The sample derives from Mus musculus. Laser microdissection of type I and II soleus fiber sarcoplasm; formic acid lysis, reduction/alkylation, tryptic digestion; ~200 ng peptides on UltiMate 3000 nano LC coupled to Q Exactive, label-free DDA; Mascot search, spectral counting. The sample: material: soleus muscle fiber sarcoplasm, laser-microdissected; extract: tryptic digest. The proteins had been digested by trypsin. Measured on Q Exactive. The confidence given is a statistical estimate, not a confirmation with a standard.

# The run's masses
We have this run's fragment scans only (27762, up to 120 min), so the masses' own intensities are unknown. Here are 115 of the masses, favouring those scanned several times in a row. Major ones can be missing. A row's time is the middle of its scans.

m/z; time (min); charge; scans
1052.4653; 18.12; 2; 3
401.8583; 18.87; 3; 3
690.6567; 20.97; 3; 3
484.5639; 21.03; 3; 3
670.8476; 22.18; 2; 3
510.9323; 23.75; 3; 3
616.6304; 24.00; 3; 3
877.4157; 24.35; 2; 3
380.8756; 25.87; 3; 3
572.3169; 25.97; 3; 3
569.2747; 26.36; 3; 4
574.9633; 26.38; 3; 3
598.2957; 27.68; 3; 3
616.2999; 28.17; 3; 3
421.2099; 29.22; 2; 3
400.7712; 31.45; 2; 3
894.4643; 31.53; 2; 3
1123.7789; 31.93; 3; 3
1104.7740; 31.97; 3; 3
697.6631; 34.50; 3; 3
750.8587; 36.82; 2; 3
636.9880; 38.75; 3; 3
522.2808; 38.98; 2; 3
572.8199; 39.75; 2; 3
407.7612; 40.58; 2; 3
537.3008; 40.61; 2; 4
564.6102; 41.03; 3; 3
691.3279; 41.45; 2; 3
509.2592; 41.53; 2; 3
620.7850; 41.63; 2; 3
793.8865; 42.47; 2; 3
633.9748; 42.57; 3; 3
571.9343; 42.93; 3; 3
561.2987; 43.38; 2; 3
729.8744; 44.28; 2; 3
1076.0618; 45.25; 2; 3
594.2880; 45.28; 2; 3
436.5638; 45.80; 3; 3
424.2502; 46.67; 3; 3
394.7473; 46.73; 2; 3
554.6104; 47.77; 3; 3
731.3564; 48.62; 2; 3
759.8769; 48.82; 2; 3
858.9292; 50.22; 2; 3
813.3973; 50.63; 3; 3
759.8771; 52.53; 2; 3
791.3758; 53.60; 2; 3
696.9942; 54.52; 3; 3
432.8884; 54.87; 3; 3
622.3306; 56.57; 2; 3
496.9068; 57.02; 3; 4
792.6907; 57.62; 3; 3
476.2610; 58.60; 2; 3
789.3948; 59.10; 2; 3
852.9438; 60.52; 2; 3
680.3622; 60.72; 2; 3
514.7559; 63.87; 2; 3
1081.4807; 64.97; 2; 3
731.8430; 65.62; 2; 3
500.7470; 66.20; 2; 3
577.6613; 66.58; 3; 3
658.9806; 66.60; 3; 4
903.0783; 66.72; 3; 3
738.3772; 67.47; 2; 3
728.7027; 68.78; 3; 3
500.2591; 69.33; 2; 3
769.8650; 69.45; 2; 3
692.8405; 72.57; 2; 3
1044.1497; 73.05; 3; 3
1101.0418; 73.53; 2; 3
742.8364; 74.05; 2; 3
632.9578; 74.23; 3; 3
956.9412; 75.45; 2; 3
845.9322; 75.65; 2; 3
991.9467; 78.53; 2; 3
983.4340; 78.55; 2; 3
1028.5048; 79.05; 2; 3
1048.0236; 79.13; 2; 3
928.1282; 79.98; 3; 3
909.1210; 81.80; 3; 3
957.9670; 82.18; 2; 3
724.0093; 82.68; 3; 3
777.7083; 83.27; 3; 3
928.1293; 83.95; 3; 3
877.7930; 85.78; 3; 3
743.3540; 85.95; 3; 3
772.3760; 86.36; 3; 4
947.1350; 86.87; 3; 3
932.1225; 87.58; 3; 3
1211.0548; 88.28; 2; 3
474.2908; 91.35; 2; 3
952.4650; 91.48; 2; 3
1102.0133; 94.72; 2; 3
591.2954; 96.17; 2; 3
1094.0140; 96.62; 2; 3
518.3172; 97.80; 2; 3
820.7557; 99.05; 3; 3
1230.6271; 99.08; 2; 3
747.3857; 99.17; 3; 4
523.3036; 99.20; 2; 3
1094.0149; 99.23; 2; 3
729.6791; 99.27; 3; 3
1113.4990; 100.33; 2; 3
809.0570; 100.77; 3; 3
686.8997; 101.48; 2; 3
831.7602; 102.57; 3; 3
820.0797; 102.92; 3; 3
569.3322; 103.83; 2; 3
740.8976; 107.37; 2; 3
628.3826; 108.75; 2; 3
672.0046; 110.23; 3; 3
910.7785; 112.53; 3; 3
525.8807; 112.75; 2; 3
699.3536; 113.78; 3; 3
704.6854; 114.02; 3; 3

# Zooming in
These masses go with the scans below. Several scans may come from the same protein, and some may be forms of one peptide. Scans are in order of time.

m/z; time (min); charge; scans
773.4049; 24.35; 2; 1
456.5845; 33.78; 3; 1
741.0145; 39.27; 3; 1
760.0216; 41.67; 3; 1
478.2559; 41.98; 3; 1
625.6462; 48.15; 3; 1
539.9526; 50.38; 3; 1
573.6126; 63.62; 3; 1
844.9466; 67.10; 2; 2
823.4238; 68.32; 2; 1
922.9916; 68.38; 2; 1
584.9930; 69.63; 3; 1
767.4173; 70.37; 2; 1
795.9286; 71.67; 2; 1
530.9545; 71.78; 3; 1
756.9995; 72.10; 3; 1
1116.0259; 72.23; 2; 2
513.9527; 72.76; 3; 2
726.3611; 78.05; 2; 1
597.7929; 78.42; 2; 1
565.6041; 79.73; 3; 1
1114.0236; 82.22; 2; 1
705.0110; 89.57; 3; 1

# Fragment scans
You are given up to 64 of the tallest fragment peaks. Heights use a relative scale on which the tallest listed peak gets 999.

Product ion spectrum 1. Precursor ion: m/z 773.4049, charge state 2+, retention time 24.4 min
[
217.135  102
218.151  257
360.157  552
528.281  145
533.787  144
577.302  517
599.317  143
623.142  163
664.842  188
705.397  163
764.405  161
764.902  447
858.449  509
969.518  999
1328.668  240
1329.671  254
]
Peak identities:
ion	m/z
y_2+	218.151
int. PFD	360.157
b_4+	528.281
b_9++	533.787
y_5+	577.302
b_5+	599.317
b_11++	664.842
y_6+	705.397
prec-H2O++	764.405
prec-NH3++	764.902
b_8+	969.518
b_11+	1328.668
b_11+ isotope	1329.671
Putative peptide: ERIEAQNKPFDAK
Reliability: 0.99

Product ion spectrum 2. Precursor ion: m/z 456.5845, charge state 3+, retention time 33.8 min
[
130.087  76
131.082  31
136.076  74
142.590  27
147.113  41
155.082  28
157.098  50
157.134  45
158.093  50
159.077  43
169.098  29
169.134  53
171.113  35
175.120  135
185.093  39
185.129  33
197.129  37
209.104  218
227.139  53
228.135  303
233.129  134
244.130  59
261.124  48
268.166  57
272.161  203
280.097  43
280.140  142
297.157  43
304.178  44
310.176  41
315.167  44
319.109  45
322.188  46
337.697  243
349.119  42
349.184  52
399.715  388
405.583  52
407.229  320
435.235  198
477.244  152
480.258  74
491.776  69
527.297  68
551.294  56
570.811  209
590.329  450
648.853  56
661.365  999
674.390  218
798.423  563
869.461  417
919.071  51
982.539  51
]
Peak identities:
ion	m/z
int. SA-CO	131.082
int. AL-CO	157.134
y_1-NH3+	158.093
int. SA	159.077
y_1+	175.120
b_4-NH3++	185.093
int. AL	185.129
int. AH	209.104
b_2+	228.135
int. K[+27.9949]S	244.130
int. SAL	272.161
int. AHA	280.140
b_3-H2O+	297.157
b_3+	315.167
int. LAH	322.188
y_3+	349.184
y_7++	399.715
y_8++	435.235
y_4+	477.244
y_9++	491.776
y_10++	527.297
y_11++	570.811
y_5+	590.329
y_12++	648.853
y_6+	661.365
y_7+	798.423
y_8+	869.461
y_9+	982.539
Putative peptide: AK[+27.9949]SALAHALQSSR
Reliability: 0.90

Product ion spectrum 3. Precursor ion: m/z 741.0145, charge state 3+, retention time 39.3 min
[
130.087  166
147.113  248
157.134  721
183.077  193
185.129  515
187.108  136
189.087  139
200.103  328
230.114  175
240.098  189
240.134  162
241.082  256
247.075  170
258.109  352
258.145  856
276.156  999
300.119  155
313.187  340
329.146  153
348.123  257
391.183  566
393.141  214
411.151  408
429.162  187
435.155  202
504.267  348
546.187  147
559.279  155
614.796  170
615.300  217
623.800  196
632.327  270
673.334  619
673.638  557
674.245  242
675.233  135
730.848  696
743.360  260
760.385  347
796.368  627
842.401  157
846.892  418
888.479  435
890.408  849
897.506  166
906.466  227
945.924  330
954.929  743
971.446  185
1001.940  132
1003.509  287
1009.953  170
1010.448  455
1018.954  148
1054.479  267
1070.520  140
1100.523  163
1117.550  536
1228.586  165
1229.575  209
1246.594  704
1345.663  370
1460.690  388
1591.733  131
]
Peak identities:
ion	m/z
y_1-NH3+	130.087
y_1+	147.113
a_2+	157.134
b_2+	185.129
int. ST	189.087
int. AQ	200.103
int. QE-CO	230.114
int. QE-H2O	240.098
int. MD	247.075
int. QE	258.109
y_2-H2O+	258.145
y_2+	276.156
b_3+	313.187
int. AQE	329.146
int. TMD	348.123
y_3+	391.183
int. STMD	435.155
y_4+	504.267
y_9++	559.279
y_10-H2O++	614.796
y_5-NH3+	615.300
y_10++	623.800
y_5+	632.327
y_11++	673.334
y_12++	730.848
y_6-NH3+	743.360
y_6+	760.385
y_13++	796.368
y_14++	846.892
y_7+	888.479
y_15++	890.408
y_16-H2O++	945.924
y_16++	954.929
y_8+	1003.509
y_17-H2O++	1009.953
y_17-NH3++	1010.448
y_17++	1018.954
y_18++	1054.479
y_9-NH3+	1100.523
y_9+	1117.550
y_10-H2O+	1228.586
y_10-NH3+	1229.575
y_10+	1246.594
y_11+	1345.663
y_12+	1460.690
y_13+	1591.733
Putative peptide: LAQESTMDVENDKQQLDEK
Reliability: 0.99

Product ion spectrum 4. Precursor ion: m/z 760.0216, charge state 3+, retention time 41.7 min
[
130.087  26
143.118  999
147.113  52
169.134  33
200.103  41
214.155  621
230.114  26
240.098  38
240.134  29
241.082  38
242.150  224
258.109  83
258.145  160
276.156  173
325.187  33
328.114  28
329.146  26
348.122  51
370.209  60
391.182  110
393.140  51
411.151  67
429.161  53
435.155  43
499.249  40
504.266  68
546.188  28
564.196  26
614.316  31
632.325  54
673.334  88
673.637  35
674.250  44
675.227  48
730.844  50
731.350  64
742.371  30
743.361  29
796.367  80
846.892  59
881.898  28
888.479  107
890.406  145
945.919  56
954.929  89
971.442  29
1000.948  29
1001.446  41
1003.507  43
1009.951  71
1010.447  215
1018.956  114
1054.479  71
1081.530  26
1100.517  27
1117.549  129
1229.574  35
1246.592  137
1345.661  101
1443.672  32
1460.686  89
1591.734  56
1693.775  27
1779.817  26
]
Against scan 3, the neutral mass is about 57.02 Da heavier. Shared peaks include scan 3's y_12++, y_13+, y_13++, y_14++, y_15++, y_16++, y_17++ and y_18++. Shifted by that mass: that scan's b_2+ to 242.150, b_3+ to 370.209.
Peak identities:
ion	m/z
y_1-NH3+	130.087
a_1+	143.118
y_1+	147.113
int. AQ	200.103
a_2+	214.155
int. QE-CO	230.114
int. QE-H2O	240.098
b_2+	242.150
int. QE	258.109
y_2-H2O+	258.145
y_2+	276.156
int. AQE	329.146
int. TMD	348.122
b_3+	370.209
y_3+	391.182
int. STMD	435.155
b_4+	499.249
y_4+	504.266
y_5-H2O+	614.316
y_5+	632.325
y_11++	673.334
y_12++	730.844
y_12++ isotope	731.350
y_6-H2O+	742.371
y_6-NH3+	743.361
y_13++	796.367
y_14++	846.892
y_15-NH3++	881.898
y_7+	888.479
y_15++	890.406
y_16-H2O++	945.919
y_16++	954.929
y_8+	1003.507
y_17-H2O++	1009.951
y_17-NH3++	1010.447
y_17++	1018.956
y_18++	1054.479
y_9-NH3+	1100.517
y_9+	1117.549
y_10-NH3+	1229.574
y_10+	1246.592
y_11+	1345.661
y_12-NH3+	1443.672
y_12+	1460.686
y_13+	1591.734
y_15+	1779.817
Putative peptide: [+57.0215]-LAQESTMDVENDKQQLDEK
Reliability: 0.80

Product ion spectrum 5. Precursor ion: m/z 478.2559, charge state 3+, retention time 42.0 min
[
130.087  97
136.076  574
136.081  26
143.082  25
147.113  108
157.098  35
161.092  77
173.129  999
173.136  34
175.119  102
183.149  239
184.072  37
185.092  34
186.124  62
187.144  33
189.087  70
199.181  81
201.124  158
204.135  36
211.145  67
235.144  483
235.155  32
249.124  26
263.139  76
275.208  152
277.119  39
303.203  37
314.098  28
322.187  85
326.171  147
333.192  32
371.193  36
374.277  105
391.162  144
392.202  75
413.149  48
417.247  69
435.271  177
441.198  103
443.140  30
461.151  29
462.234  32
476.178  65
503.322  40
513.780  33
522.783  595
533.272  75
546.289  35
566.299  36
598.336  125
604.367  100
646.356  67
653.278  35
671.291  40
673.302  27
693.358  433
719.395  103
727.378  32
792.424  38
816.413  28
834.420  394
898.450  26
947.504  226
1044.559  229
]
Peak identities:
ion	m/z
y_1-NH3+	130.087
y_1+	147.113
int. SP-CO	157.098
int. TS-CO	161.092
a_2+	173.129
int. PL-CO	183.149
int. SP	185.092
int. TS	189.087
b_2+	201.124
int. PL	211.145
y_2+	275.208
int. PLD	326.171
b_4-H2O+	371.193
y_3+	374.277
int. PLDD	441.198
int. DDTE	461.151
y_4+	503.322
y_9-H2O++	513.780
y_9++	522.783
y_10++	566.299
y_5+	604.367
int. PLDDTE	671.291
y_6+	719.395
y_7-H2O+	816.413
y_7+	834.420
y_8+	947.504
y_9+	1044.559
Putative peptide: SLTSPLDDTEVKK
Reliability: 0.99

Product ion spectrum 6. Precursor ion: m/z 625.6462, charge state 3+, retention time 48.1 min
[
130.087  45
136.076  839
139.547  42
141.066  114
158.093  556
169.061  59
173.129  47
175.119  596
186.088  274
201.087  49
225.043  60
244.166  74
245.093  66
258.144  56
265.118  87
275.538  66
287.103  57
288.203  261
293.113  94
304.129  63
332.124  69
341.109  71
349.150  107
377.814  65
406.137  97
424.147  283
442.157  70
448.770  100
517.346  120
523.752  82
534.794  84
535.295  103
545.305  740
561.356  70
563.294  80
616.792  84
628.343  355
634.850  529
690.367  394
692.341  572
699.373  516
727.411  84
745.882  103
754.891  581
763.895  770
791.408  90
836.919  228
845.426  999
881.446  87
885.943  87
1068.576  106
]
Peak identities:
ion	m/z
imm(Y)	136.076
a_2+	158.093
b_2-NH3+	169.061
y_1+	175.119
b_2+	186.088
int. YE-CO	265.118
int. YE	293.113
b_3-NH3+	332.124
b_3+	349.150
y_4+	517.346
y_8++	534.794
y_8++ isotope	535.295
y_10++	634.850
y_11-H2O++	690.367
y_11++	699.373
y_12-H2O++	754.891
y_12++	763.895
y_13-NH3++	836.919
y_13++	845.426
y_8+	1068.576
Putative peptide: NAYEESLDH[+57.0215]LETLKR
Reliability: 0.40
Not ruled out: NAYEESLD[+57.0215]HLETLKR - 0.30; NAYEESLDHLE[+57.0215]TLKR - 0.05

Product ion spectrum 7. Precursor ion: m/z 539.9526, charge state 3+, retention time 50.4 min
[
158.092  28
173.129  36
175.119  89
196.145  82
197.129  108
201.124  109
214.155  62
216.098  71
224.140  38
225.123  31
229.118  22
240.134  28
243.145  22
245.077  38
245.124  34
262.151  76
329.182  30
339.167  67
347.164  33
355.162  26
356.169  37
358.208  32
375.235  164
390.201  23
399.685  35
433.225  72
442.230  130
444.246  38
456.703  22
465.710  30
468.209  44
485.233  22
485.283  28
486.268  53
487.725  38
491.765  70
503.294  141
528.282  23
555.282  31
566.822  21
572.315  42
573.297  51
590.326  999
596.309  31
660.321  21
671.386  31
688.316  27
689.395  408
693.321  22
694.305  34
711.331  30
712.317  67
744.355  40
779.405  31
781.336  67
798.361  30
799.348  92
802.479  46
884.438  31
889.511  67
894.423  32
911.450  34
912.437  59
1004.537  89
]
Peak identities:
ion	m/z
y_1-NH3+	158.092
int. SL-CO	173.129
y_1+	175.119
int. SL	201.124
a_2+	214.155
int. SQ	216.098
b_2-H2O+	224.140
b_2-NH3+	225.123
int. LD	229.118
y_4-H2O++	243.145
int. DE	245.077
y_2-NH3+	245.124
y_2+	262.151
a_3+	329.182
b_3-H2O+	339.167
b_6-H2O++	356.169
y_3-NH3+	358.208
y_3+	375.235
b_7-H2O++	399.685
int. KDSL	444.246
b_4-H2O+	468.209
y_4-H2O+	485.283
y_4-NH3+	486.268
y_4+	503.294
y_10++	566.822
y_5-H2O+	572.315
y_5-NH3+	573.297
y_5+	590.326
b_5-H2O+	596.309
y_6-H2O+	671.386
y_6+	689.395
b_6-H2O+	711.331
b_6-NH3+	712.317
b_7-H2O+	798.361
b_7-NH3+	799.348
y_7+	802.479
y_8+	889.511
b_8-H2O+	911.450
b_8-NH3+	912.437
y_9+	1004.537
Putative peptide: QLDEKDSLVSQLSR
Reliability: 0.99

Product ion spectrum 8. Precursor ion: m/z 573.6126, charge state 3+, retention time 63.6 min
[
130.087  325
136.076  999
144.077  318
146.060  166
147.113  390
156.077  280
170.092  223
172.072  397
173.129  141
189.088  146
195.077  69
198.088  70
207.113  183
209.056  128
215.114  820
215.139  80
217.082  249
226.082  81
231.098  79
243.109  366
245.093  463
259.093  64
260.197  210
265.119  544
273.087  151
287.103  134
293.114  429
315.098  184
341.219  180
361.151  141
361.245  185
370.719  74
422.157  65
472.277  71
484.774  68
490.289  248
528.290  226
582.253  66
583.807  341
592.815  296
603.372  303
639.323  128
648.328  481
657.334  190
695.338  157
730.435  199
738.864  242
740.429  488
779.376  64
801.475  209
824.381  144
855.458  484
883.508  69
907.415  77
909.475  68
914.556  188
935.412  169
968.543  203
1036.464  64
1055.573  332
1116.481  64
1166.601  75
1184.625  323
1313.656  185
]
Peak identities:
ion	m/z
y_1-NH3+	130.087
imm(Y)	136.076
a_1+	144.077
y_1+	147.113
b_1+	172.072
int. ES-CO	189.088
a_2+	215.114
int. TL	215.139
int. ES	217.082
b_2-NH3+	226.082
int. ET	231.098
b_2+	243.109
int. EE	259.093
y_2+	260.197
int. YE-CO	265.119
int. YE	293.114
y_3+	361.245
y_6++	370.719
int. YEE	422.157
y_4-H2O+	472.277
y_8++	484.774
y_4+	490.289
y_9++	528.290
y_10-H2O++	583.807
y_10++	592.815
y_5+	603.372
y_11-H2O++	648.328
y_11++	657.334
y_12++	738.864
y_6+	740.429
y_7+	855.458
y_8+	968.543
y_9+	1055.573
y_10-H2O+	1166.601
y_10+	1184.625
y_11+	1313.656
Putative peptide: [+57.0215]-NAYEESLDHLETLK
Reliability: 0.85

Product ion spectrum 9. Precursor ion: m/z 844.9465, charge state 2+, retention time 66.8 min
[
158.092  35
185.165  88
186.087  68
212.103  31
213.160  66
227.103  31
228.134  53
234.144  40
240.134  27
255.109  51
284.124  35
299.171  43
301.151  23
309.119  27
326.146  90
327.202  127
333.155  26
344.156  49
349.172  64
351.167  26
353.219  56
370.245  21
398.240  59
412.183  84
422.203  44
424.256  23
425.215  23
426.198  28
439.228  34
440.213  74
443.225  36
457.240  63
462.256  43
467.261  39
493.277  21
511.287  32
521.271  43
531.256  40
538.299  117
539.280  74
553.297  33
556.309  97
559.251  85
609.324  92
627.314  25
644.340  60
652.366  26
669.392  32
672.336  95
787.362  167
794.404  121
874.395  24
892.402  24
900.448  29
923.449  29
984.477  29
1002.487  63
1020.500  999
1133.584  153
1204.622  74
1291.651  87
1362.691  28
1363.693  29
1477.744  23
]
Peak identities:
ion	m/z
int. NA-CO	158.092
a_2+	185.165
int. NA	186.087
b_2+	213.160
int. PE	227.103
int. LN	228.134
y_2+	234.144
int. PEG	284.124
int. LNA	299.171
b_3+	327.202
int. GQF	333.155
int. NASA	344.156
y_3+	349.172
a_4+	370.245
b_4+	398.240
int. PEGQ	412.183
y_4+	462.256
b_5-H2O+	467.261
b_6-H2O+	538.299
b_6-NH3+	539.280
b_6+	556.309
int. PEGQF	559.251
y_5+	609.324
b_7-NH3+	652.366
b_7+	669.392
int. PEGQFI	672.336
y_7+	794.404
y_8+	923.449
y_9-H2O+	1002.487
y_9+	1020.500
y_10+	1133.584
y_11+	1204.622
y_12+	1291.651
y_13+	1362.691
y_13+ isotope	1363.693
Putative peptide: VLNASAIPEGQFIDSK
Reliability: 0.99

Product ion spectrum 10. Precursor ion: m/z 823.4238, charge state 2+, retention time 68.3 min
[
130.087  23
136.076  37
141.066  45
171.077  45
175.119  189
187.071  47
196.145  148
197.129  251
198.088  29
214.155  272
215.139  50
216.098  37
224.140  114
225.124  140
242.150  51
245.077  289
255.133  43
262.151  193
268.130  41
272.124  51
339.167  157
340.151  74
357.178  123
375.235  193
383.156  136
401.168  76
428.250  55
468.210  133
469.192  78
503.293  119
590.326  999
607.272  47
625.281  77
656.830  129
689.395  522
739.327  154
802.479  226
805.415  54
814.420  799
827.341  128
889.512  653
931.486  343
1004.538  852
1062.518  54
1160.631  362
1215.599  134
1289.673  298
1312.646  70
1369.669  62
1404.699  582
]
Relative to scan 7, the neutral mass is about 28.00 Da heavier. The peaks in common include that scan's y_2+, y_3+, y_4+, y_5+, y_6+, y_7+, y_8+ and y_9+.
Peak identities:
ion	m/z
y_1+	175.119
int. SQ-H2O	198.088
a_2+	214.155
int. SQ	216.098
b_2-H2O+	224.140
b_2-NH3+	225.124
b_2+	242.150
int. DE	245.077
y_2+	262.151
int. K[+27.9949]D	272.124
b_3-H2O+	339.167
b_3-NH3+	340.151
b_3+	357.178
y_3+	375.235
int. DEK[+27.9949]-H2O	383.156
int. DEK[+27.9949]	401.168
int. LVSQ	428.250
b_4-H2O+	468.210
b_4-NH3+	469.192
y_4+	503.293
y_5+	590.326
b_5-NH3+	625.281
y_6+	689.395
b_6-H2O+	739.327
y_7+	802.479
prec-H2O++	814.420
b_7-NH3+	827.341
y_8+	889.512
y_9+	1004.538
y_10+	1160.631
y_11+	1289.673
y_12+	1404.699
Putative peptide: QLDEK[+27.9949]DSLVSQLSR
Reliability: 0.90

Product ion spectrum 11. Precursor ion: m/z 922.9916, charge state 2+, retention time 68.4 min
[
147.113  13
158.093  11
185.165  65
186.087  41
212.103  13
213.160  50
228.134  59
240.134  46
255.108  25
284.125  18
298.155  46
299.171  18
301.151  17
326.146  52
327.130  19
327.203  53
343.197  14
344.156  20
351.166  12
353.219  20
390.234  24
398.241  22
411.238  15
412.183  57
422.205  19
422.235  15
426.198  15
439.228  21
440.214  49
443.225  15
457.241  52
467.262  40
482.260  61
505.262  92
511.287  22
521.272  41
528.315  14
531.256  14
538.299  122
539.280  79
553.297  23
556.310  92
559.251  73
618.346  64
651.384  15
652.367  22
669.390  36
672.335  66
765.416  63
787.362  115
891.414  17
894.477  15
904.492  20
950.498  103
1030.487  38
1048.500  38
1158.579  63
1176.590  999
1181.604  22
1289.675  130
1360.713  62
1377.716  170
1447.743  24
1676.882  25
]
Against scan 9, this peptide measures about 156.09 Da heavier. Recurring here: scan 9's b_2+, b_3+, b_4+, b_6+ and b_7+. Moved by the same mass: that scan's y_2+ to 390.234 (y_3+ here), y_3+ to 505.262 (y_4+ here), y_4+ to 618.346 (y_5+ here), y_5+ to 765.416 (y_6+ here), y_7+ to 950.498 (y_8+ here).
Peak identities:
ion	m/z
y_1+	147.113
int. NA-CO	158.093
a_2+	185.165
int. NA	186.087
b_2+	213.160
int. LN	228.134
int. PEG	284.125
int. LNA	299.171
b_3+	327.203
int. ASAI	343.197
int. NASA	344.156
y_3+	390.234
b_4+	398.241
int. PEGQ	412.183
b_5-H2O+	467.262
y_4+	505.262
a_6+	528.315
b_6-H2O+	538.299
b_6-NH3+	539.280
b_6+	556.310
int. PEGQF	559.251
y_5+	618.346
b_7-H2O+	651.384
b_7-NH3+	652.367
b_7+	669.390
int. PEGQFI	672.335
y_6+	765.416
y_8+	950.498
y_10-H2O+	1158.579
y_10+	1176.590
y_11+	1289.675
y_12+	1360.713
y_13+	1447.743
Putative peptide: VLNASAIPEGQFIDSK[+27.9949]K
Reliability: 0.90

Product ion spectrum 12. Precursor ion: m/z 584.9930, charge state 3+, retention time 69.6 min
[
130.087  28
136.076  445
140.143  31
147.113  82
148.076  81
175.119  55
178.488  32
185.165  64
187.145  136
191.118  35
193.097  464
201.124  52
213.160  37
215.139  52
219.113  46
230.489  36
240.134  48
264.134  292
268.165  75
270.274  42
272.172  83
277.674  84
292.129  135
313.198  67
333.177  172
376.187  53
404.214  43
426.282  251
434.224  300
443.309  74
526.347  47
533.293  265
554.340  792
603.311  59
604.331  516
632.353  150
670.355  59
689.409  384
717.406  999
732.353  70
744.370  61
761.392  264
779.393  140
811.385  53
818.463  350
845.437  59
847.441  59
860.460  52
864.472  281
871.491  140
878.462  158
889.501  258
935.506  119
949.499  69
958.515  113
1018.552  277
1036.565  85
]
Peak identities:
ion	m/z
y_1-NH3+	130.087
imm(Y)	136.076
y_1+	147.113
int. VI-CO	185.165
int. TI-CO	187.145
int. FA-CO	191.118
int. VT	201.124
int. VI	213.160
int. TI	215.139
int. FA	219.113
int. QY-CO	264.134
b_4++	277.674
int. QY	292.129
b_2+	313.198
y_3+	333.177
b_3+	426.282
y_4+	434.224
a_4+	526.347
y_5+	533.293
b_4+	554.340
y_6+	604.331
a_5+	689.409
b_5+	717.406
y_8+	818.463
b_6-NH3+	847.441
b_6+	864.472
y_9-H2O+	871.491
y_9+	889.501
b_7+	935.506
b_8-H2O+	1018.552
b_8+	1036.565
Putative peptide: [+57.0215]-RVIQYFATIAVTGEK
Reliability: 0.75

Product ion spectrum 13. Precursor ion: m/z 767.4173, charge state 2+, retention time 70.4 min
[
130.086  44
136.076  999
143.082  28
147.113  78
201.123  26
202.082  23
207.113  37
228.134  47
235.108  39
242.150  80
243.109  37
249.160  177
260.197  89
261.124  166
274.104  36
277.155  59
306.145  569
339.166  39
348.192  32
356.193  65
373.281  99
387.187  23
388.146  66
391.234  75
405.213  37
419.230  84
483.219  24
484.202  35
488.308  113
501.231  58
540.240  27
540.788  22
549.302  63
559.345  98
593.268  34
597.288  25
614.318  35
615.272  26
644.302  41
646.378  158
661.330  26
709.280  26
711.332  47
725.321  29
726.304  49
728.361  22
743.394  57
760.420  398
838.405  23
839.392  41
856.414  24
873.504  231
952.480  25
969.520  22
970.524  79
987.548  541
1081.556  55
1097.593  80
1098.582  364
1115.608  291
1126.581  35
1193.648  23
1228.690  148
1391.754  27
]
Peak identities:
ion	m/z
y_1-NH3+	130.086
imm(Y)	136.076
b_2+	143.082
y_1+	147.113
int. NS	202.082
int. AY-CO	207.113
int. NL	228.134
int. AY	235.108
int. LQ	242.150
int. QN	243.109
int. YL-CO	249.160
y_2+	260.197
int. SAD	274.104
int. YL	277.155
b_3+	306.145
int. AYL	348.192
int. LQN	356.193
y_3+	373.281
int. SADL	387.187
int. NSAD	388.146
a_4+	391.234
int. YLQ	405.213
b_4+	419.230
y_4+	488.308
y_10-H2O++	549.302
y_5+	559.345
b_6-NH3+	644.302
y_6+	646.378
b_6+	661.330
y_7-NH3+	743.394
y_7+	760.420
y_8+	873.504
y_9-NH3+	970.524
y_9+	987.548
y_10-H2O+	1097.593
y_10-NH3+	1098.582
y_10+	1115.608
y_11+	1228.690
y_12+	1391.754
Putative peptide: AAYLQNLNSADLLK
Reliability: 0.99

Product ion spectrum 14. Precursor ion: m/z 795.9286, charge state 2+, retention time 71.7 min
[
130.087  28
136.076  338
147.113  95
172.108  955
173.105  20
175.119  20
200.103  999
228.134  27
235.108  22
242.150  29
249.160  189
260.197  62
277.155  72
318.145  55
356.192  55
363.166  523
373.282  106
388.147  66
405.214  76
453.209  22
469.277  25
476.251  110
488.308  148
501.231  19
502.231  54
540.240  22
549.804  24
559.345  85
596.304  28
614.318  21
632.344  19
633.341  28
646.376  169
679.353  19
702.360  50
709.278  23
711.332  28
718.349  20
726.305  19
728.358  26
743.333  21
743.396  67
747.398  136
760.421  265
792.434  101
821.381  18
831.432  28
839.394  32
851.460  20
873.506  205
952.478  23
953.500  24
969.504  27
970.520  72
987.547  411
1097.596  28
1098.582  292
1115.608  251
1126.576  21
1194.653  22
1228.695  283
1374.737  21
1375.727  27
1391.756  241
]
Relative to scan 13, the neutral mass is about 57.02 Da heavier. Recurring here: scan 13's y_5+, y_6+, y_7+, y_8+, y_9+, y_10+, y_11+ and y_12+. Moved by the same mass: that scan's b_2+ to 200.103, b_3+ to 363.166, b_4+ to 476.251, b_6+ to 718.349.
Peak identities:
ion	m/z
y_1-NH3+	130.087
imm(Y)	136.076
y_1+	147.113
a_2+	172.108
b_2+	200.103
int. NL	228.134
int. AY	235.108
int. LQ	242.150
int. YL-CO	249.160
y_2+	260.197
int. YL	277.155
int. LQN	356.192
b_3+	363.166
y_3+	373.282
int. NSAD	388.147
int. YLQ	405.214
int. LQNL	469.277
b_4+	476.251
y_4+	488.308
y_5+	559.345
y_6+	646.376
b_6+	718.349
y_7-NH3+	743.396
y_7+	760.421
b_7+	831.432
y_8+	873.506
y_9-NH3+	970.520
y_9+	987.547
y_10-H2O+	1097.596
y_10-NH3+	1098.582
y_10+	1115.608
y_11+	1228.695
y_12-NH3+	1374.737
y_12+	1391.756
Putative peptide: [+57.0215]-AAYLQNLNSADLLK
Reliability: 0.70

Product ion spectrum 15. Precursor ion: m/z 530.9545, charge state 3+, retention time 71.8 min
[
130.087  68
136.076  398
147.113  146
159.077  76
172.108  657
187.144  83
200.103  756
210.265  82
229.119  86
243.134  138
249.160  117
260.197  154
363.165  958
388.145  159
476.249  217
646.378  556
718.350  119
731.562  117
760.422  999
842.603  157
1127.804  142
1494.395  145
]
Relative to scan 13, the neutral mass is about 57.02 Da heavier. Recurring here: that scan's y_1+, y_2+, y_6+ and y_7+. Moved by the same mass: scan 13's b_2+ to 200.103, b_3+ to 363.165, b_4+ to 476.249, b_6+ to 718.350.
Peak identities:
ion	m/z
y_1-NH3+	130.087
imm(Y)	136.076
y_1+	147.113
int. SA	159.077
a_2+	172.108
y_3++	187.144
b_2+	200.103
int. DL	229.119
y_2+	260.197
b_3+	363.165
int. NSAD	388.145
b_4+	476.249
y_6+	646.378
b_6+	718.350
y_7+	760.422
Putative peptide: [+57.0215]-AAYLQNLNSADLLK
Reliability: 0.75

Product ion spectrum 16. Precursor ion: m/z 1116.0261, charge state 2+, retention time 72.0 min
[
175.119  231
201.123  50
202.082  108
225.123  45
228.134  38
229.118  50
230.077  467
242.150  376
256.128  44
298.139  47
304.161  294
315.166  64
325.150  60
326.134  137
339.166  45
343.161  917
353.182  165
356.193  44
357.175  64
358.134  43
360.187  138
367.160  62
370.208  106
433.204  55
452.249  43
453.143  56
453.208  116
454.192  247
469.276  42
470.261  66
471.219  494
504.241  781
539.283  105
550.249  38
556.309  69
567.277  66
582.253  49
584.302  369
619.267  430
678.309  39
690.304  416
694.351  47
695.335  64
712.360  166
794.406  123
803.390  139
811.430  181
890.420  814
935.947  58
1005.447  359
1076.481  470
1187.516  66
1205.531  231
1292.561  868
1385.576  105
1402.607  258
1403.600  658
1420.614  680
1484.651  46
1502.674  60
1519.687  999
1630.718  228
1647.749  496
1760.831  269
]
Peak identities:
ion	m/z
y_1+	175.119
int. SL	201.123
a_2+	202.082
int. QV	228.134
int. DL	229.118
b_2+	230.077
int. LQ	242.150
y_2+	304.161
a_3+	315.166
b_3-H2O+	325.150
b_3-NH3+	326.134
b_3+	343.161
int. QVQ	356.193
int. DLQ	357.175
int. QLQ	370.208
y_3+	433.204
b_4-H2O+	453.208
b_4-NH3+	454.192
int. QLQV	469.276
int. DLQL	470.261
b_4+	471.219
y_4+	504.241
a_5+	556.309
b_5-NH3+	567.277
b_5+	584.302
y_5+	619.267
y_6+	690.304
b_6-H2O+	694.351
b_6-NH3+	695.335
b_6+	712.360
b_7-NH3+	794.406
y_7+	803.390
b_7+	811.430
y_8+	890.420
y_17-H2O++	935.947
y_9+	1005.447
y_10+	1076.481
y_11-H2O+	1187.516
y_11+	1205.531
y_12+	1292.561
y_13-H2O+	1402.607
y_13-NH3+	1403.600
y_13+	1420.614
y_14+	1519.687
y_15-NH3+	1630.718
y_15+	1647.749
y_16+	1760.831
Putative peptide: NDLQLQVQSEADSLADAEER
Reliability: 0.99

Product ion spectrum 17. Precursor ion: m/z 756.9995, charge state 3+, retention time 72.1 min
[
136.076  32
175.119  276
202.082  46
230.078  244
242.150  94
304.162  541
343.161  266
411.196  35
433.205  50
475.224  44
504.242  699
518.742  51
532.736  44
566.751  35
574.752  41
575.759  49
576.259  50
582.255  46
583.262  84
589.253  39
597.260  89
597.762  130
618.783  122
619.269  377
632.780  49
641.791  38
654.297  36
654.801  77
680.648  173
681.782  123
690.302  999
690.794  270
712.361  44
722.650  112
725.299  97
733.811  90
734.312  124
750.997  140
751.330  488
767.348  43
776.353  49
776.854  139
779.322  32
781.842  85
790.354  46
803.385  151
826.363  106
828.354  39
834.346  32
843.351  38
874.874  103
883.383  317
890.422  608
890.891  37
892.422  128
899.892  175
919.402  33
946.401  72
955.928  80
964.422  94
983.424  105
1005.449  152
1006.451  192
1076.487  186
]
Against scan 16, this peptide measures about 37.94 Da heavier. Shared peaks include scan 16's y_3+, y_4+, y_5+, y_6+, y_7+, y_8+, y_9+ and y_10+.
Peak identities:
ion	m/z
y_1+	175.119
a_2+	202.082
b_2+	230.078
int. LQ	242.150
y_2+	304.162
b_3+	343.161
y_3+	433.205
y_4+	504.242
y_5+	619.269
y_18+++	680.648
y_6+	690.302
b_6+	712.361
prec-H2O+++	750.997
prec-NH3+++	751.330
y_14++	779.322
y_7+	803.385
y_15-H2O++	834.346
y_15++	843.351
y_8+	890.422
y_16-H2O++	890.891
y_16++	899.892
y_9+	1005.449
y_9+ isotope	1006.451
y_10+	1076.487
Putative peptide: NDLQLQVQSEADSLADAEER + a calcium ion in place of two protons (+37.947 Da) (site open)
Reliability: 0.90

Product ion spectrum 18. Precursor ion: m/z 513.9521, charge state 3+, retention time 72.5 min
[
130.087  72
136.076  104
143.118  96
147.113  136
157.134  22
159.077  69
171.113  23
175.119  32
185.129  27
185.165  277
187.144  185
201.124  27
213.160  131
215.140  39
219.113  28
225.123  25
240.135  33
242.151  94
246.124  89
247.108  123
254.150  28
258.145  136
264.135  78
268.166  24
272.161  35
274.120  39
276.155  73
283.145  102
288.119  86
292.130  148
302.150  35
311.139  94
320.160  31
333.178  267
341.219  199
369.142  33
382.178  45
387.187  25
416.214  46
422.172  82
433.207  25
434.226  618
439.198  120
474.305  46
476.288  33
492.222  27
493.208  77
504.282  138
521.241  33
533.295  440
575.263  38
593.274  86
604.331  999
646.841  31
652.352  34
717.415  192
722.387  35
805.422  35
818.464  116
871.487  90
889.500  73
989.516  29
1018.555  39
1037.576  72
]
Peak identities:
ion	m/z
y_1-NH3+	130.087
imm(Y)	136.076
int. AV-CO	143.118
y_1+	147.113
int. IA-CO	157.134
int. TG	159.077
int. AV	171.113
int. IA	185.129
a_2+	185.165
int. TI-CO	187.144
int. VT	201.124
b_2+	213.160
int. TI	215.140
int. FA	219.113
int. IQ	242.151
int. AVT-H2O	254.150
y_2-H2O+	258.145
int. QY-CO	264.135
int. AVT	272.161
y_2+	276.155
int. YF-CO	283.145
int. TGE	288.119
int. QY	292.130
int. FAT-H2O	302.150
int. YF	311.139
int. FAT	320.160
y_3+	333.178
b_3+	341.219
int. YFA	382.178
int. VTGE	387.187
y_4-H2O+	416.214
y_4+	434.226
int. QYF	439.198
a_4+	476.288
b_4+	504.282
y_5+	533.295
y_6+	604.331
y_7+	717.415
b_6+	722.387
b_7-H2O+	805.422
y_8+	818.464
y_9-H2O+	871.487
y_9+	889.500
y_10-H2O+	1018.555
Putative peptide: VIQYFATIAVTGEK
Reliability: 0.99

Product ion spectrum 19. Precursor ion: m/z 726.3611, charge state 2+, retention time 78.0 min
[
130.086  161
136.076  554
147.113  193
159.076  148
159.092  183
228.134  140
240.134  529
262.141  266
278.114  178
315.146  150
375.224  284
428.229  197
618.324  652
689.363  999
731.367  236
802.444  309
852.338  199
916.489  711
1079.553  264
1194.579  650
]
Peak identities:
ion	m/z
y_1-NH3+	130.086
imm(Y)	136.076
y_1+	147.113
b_2+	159.076
imm(W)	159.092
int. NI	228.134
b_3-H2O+	240.134
y_2+	262.141
int. YN	278.114
int. AGW	315.146
y_3+	375.224
int. IAGW	428.229
y_5+	618.324
y_6+	689.363
y_7+	802.444
y_8+	916.489
y_9+	1079.553
y_10+	1194.579
Putative peptide: GTVDYNIAGWLDK
Reliability: 0.99

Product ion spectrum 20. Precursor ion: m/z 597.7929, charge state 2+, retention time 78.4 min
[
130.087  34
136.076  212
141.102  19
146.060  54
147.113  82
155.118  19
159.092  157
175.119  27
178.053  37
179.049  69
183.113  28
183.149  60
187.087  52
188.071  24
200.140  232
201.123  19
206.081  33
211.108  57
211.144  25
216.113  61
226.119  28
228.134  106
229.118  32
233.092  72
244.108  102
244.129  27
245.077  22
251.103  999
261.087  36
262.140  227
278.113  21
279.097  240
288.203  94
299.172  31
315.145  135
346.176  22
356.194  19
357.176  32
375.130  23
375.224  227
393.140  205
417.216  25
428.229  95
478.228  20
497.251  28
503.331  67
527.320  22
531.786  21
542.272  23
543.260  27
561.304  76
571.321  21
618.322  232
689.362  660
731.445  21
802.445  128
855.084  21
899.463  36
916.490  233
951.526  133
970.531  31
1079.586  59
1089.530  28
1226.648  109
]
Against scan 19, this peptide measures about 257.14 Da lighter. Recurring here: scan 19's y_1+, y_2+, y_3+, y_5+, y_6+, y_7+ and y_8+.
Peak identities:
ion	m/z
y_1-NH3+	130.087
imm(Y)	136.076
y_1+	147.113
imm(W)	159.092
int. NI-CO	200.140
int. LD-CO	201.123
int. GW-CO	216.113
int. NI	228.134
int. LD	229.118
int. GW	244.108
y_2-H2O+	244.129
a_2+	251.103
b_2-H2O+	261.087
y_2+	262.140
int. YN	278.113
b_2+	279.097
int. NIA	299.172
int. AGW	315.145
int. NIAG	356.194
b_3-H2O+	375.130
y_3+	375.224
b_3+	393.140
int. IAGW	428.229
y_4+	561.304
y_5+	618.322
y_6+	689.362
y_7+	802.445
y_8-NH3+	899.463
y_8+	916.490
Putative peptide: DYNIAGWLDK
Reliability: 0.99

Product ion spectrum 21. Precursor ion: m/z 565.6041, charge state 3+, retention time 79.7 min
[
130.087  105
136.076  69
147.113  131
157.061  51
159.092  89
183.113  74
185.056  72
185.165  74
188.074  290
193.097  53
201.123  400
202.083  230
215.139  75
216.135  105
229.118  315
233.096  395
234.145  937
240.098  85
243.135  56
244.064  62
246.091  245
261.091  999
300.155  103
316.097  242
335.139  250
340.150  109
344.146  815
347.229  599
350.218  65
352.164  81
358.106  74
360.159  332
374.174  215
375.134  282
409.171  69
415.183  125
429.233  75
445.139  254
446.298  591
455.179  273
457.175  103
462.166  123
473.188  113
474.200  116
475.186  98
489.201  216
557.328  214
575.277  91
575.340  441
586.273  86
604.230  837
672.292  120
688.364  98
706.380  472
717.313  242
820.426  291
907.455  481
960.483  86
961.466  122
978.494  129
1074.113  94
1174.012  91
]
Peak identities:
ion	m/z
y_1-NH3+	130.087
y_1+	147.113
int. IS-H2O	183.113
int. IS	201.123
int. SN	202.083
y_4-NH3++	215.139
y_2-H2O+	216.135
int. ID	229.118
a_2+	233.096
y_2+	234.145
int. EI	243.135
int. NM	246.091
b_2+	261.091
int. DLA	300.155
int. IDD	344.146
y_3+	347.229
int. MEV	360.159
b_3+	374.174
int. NME	375.134
int. DDLA	415.183
int. EVIS	429.233
y_4+	446.298
int. SNME	462.166
int. EIDD	473.188
int. NMEV	474.200
b_4+	489.201
y_5-H2O+	557.328
y_5+	575.340
b_5+	604.230
y_6-H2O+	688.364
y_6+	706.380
b_6+	717.313
y_7+	820.426
y_8+	907.455
y_9-H2O+	960.483
y_9-NH3+	961.466
y_9+	978.494
Putative peptide: MEIDDLASNMEVISK
Reliability: 0.99

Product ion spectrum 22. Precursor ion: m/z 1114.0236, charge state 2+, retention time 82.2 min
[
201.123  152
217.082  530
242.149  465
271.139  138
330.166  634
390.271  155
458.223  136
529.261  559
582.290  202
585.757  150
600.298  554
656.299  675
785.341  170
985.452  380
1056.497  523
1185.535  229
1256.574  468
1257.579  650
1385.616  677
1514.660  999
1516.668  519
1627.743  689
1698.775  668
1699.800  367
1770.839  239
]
Peak identities:
ion	m/z
int. SL	201.123
b_2+	217.082
int. LQ	242.149
int. QAA	271.139
b_3+	330.166
b_4+	458.223
b_5+	529.261
b_6-H2O+	582.290
b_6+	600.298
y_5+	656.299
y_6+	785.341
y_8+	985.452
y_9+	1056.497
y_10+	1185.535
y_11+	1256.574
y_11+ isotope	1257.579
y_12+	1385.616
y_13+	1514.660
y_14+	1627.743
y_15+	1698.775
Putative peptide: SELQAALEEAEASLEH[+57.0215]EEGK
Reliability: 0.55
Not ruled out: SELQAALEEAEASLEHE[+57.0215]EGK - 0.10; SELQAALEEAEASLEHEE[+57.0215]GK - 0.10

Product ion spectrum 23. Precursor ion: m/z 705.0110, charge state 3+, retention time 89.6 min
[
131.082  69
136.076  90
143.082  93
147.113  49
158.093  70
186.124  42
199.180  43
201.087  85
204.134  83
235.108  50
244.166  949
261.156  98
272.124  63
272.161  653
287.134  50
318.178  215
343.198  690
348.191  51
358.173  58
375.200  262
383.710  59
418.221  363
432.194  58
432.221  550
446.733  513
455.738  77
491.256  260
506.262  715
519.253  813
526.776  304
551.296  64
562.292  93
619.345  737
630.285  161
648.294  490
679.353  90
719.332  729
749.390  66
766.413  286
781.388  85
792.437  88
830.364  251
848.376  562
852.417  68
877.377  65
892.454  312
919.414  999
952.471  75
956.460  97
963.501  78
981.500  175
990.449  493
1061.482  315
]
Peak identities:
ion	m/z
y_3++	131.082
imm(Y)	136.076
int. AA	143.082
y_1+	147.113
y_2-H2O+	186.124
int. AE	201.087
y_2+	204.134
int. AY	235.108
a_2+	244.166
y_3+	261.156
int. AAE	272.124
b_2+	272.161
int. SGAA	287.134
y_4+	318.178
b_3+	343.198
int. LAY	348.191
y_5-NH3+	358.173
y_5+	375.200
y_6+	432.221
b_4+	506.262
y_7+	519.253
b_5+	619.345
y_8-H2O+	630.285
y_8+	648.294
y_9+	719.332
b_6+	766.413
y_10-H2O+	830.364
y_10+	848.376
b_8-H2O+	892.454
y_11+	919.414
b_9-H2O+	963.501
b_9+	981.500
y_12+	990.449
y_13+	1061.482
Putative peptide: [+57.0215]-TLAYLFSGAAAAAEAESGGGGGK
Reliability: 0.65

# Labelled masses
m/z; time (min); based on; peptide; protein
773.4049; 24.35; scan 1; ERIEAQNKPFDAK; Myh1 (or a close relative)
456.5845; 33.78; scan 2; AK[+27.9949]SALAHALQSSR; Myh1
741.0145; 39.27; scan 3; LAQESTMDVENDKQQLDEK; Myh1
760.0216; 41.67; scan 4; [+57.0215]-LAQESTMDVENDKQQLDEK (uncertain); Myh1, if the peptide is right
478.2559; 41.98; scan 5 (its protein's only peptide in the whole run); SLTSPLDDTEVKK; Vapb (rests on one peptide)
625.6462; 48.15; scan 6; NAYEESLDH[+57.0215]LETLKR (only a guess); Myh1, if the peptide is right
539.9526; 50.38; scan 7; QLDEKDSLVSQLSR; Myh1
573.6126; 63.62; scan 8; [+57.0215]-NAYEESLDHLETLK; Myh1
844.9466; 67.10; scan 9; VLNASAIPEGQFIDSK; Myh1 (or a close relative)
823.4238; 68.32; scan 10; QLDEK[+27.9949]DSLVSQLSR; Myh1
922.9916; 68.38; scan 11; VLNASAIPEGQFIDSK[+27.9949]K; Myh1 (or a close relative)
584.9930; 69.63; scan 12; [+57.0215]-RVIQYFATIAVTGEK (uncertain); Myh1, if the peptide is right
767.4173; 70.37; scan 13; AAYLQNLNSADLLK; Myh1
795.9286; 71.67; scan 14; [+57.0215]-AAYLQNLNSADLLK (uncertain); Myh1, if the peptide is right
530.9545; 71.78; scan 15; [+57.0215]-AAYLQNLNSADLLK (uncertain); Myh1, if the peptide is right
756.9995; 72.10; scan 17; NDLQLQVQSEADSLADAEER with a calcium ion in place of two protons (+37.947 Da) (unlocalised); Myh1 (or a close relative)
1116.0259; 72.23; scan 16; NDLQLQVQSEADSLADAEER; Myh1 (or a close relative)
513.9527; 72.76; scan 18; VIQYFATIAVTGEK; Myh1
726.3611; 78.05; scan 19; GTVDYNIAGWLDK; Myh1
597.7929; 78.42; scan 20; DYNIAGWLDK; Myh1
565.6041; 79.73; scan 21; MEIDDLASNMEVISK; Myh1
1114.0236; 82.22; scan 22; SELQAALEEAEASLEH[+57.0215]EEGK (uncertain); Myh1, if the peptide is right
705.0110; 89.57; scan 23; [+57.0215]-TLAYLFSGAAAAAEAESGGGGGK (uncertain); Myh1, if the peptide is right

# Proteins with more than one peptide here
- Scans 1, 2, 3, 7, 8, 9, 10, 11, 13, 16, 17, 18, 19, 20 and 21: 13 peptides of Myosin-1 (Myh1, Q5SX40). These scans cover residues 23-35, 192-205, 387-400, 587-599, 731-747, 892-911, 1068-1086, 1233-1247, 1297-1310, 1332-1344 and 1493-1506 of its 1942 residues. 4 of the peptides could also come from a close relative. Scans 4, 6, 12, 14, 15, 22 and 23 may belong here too.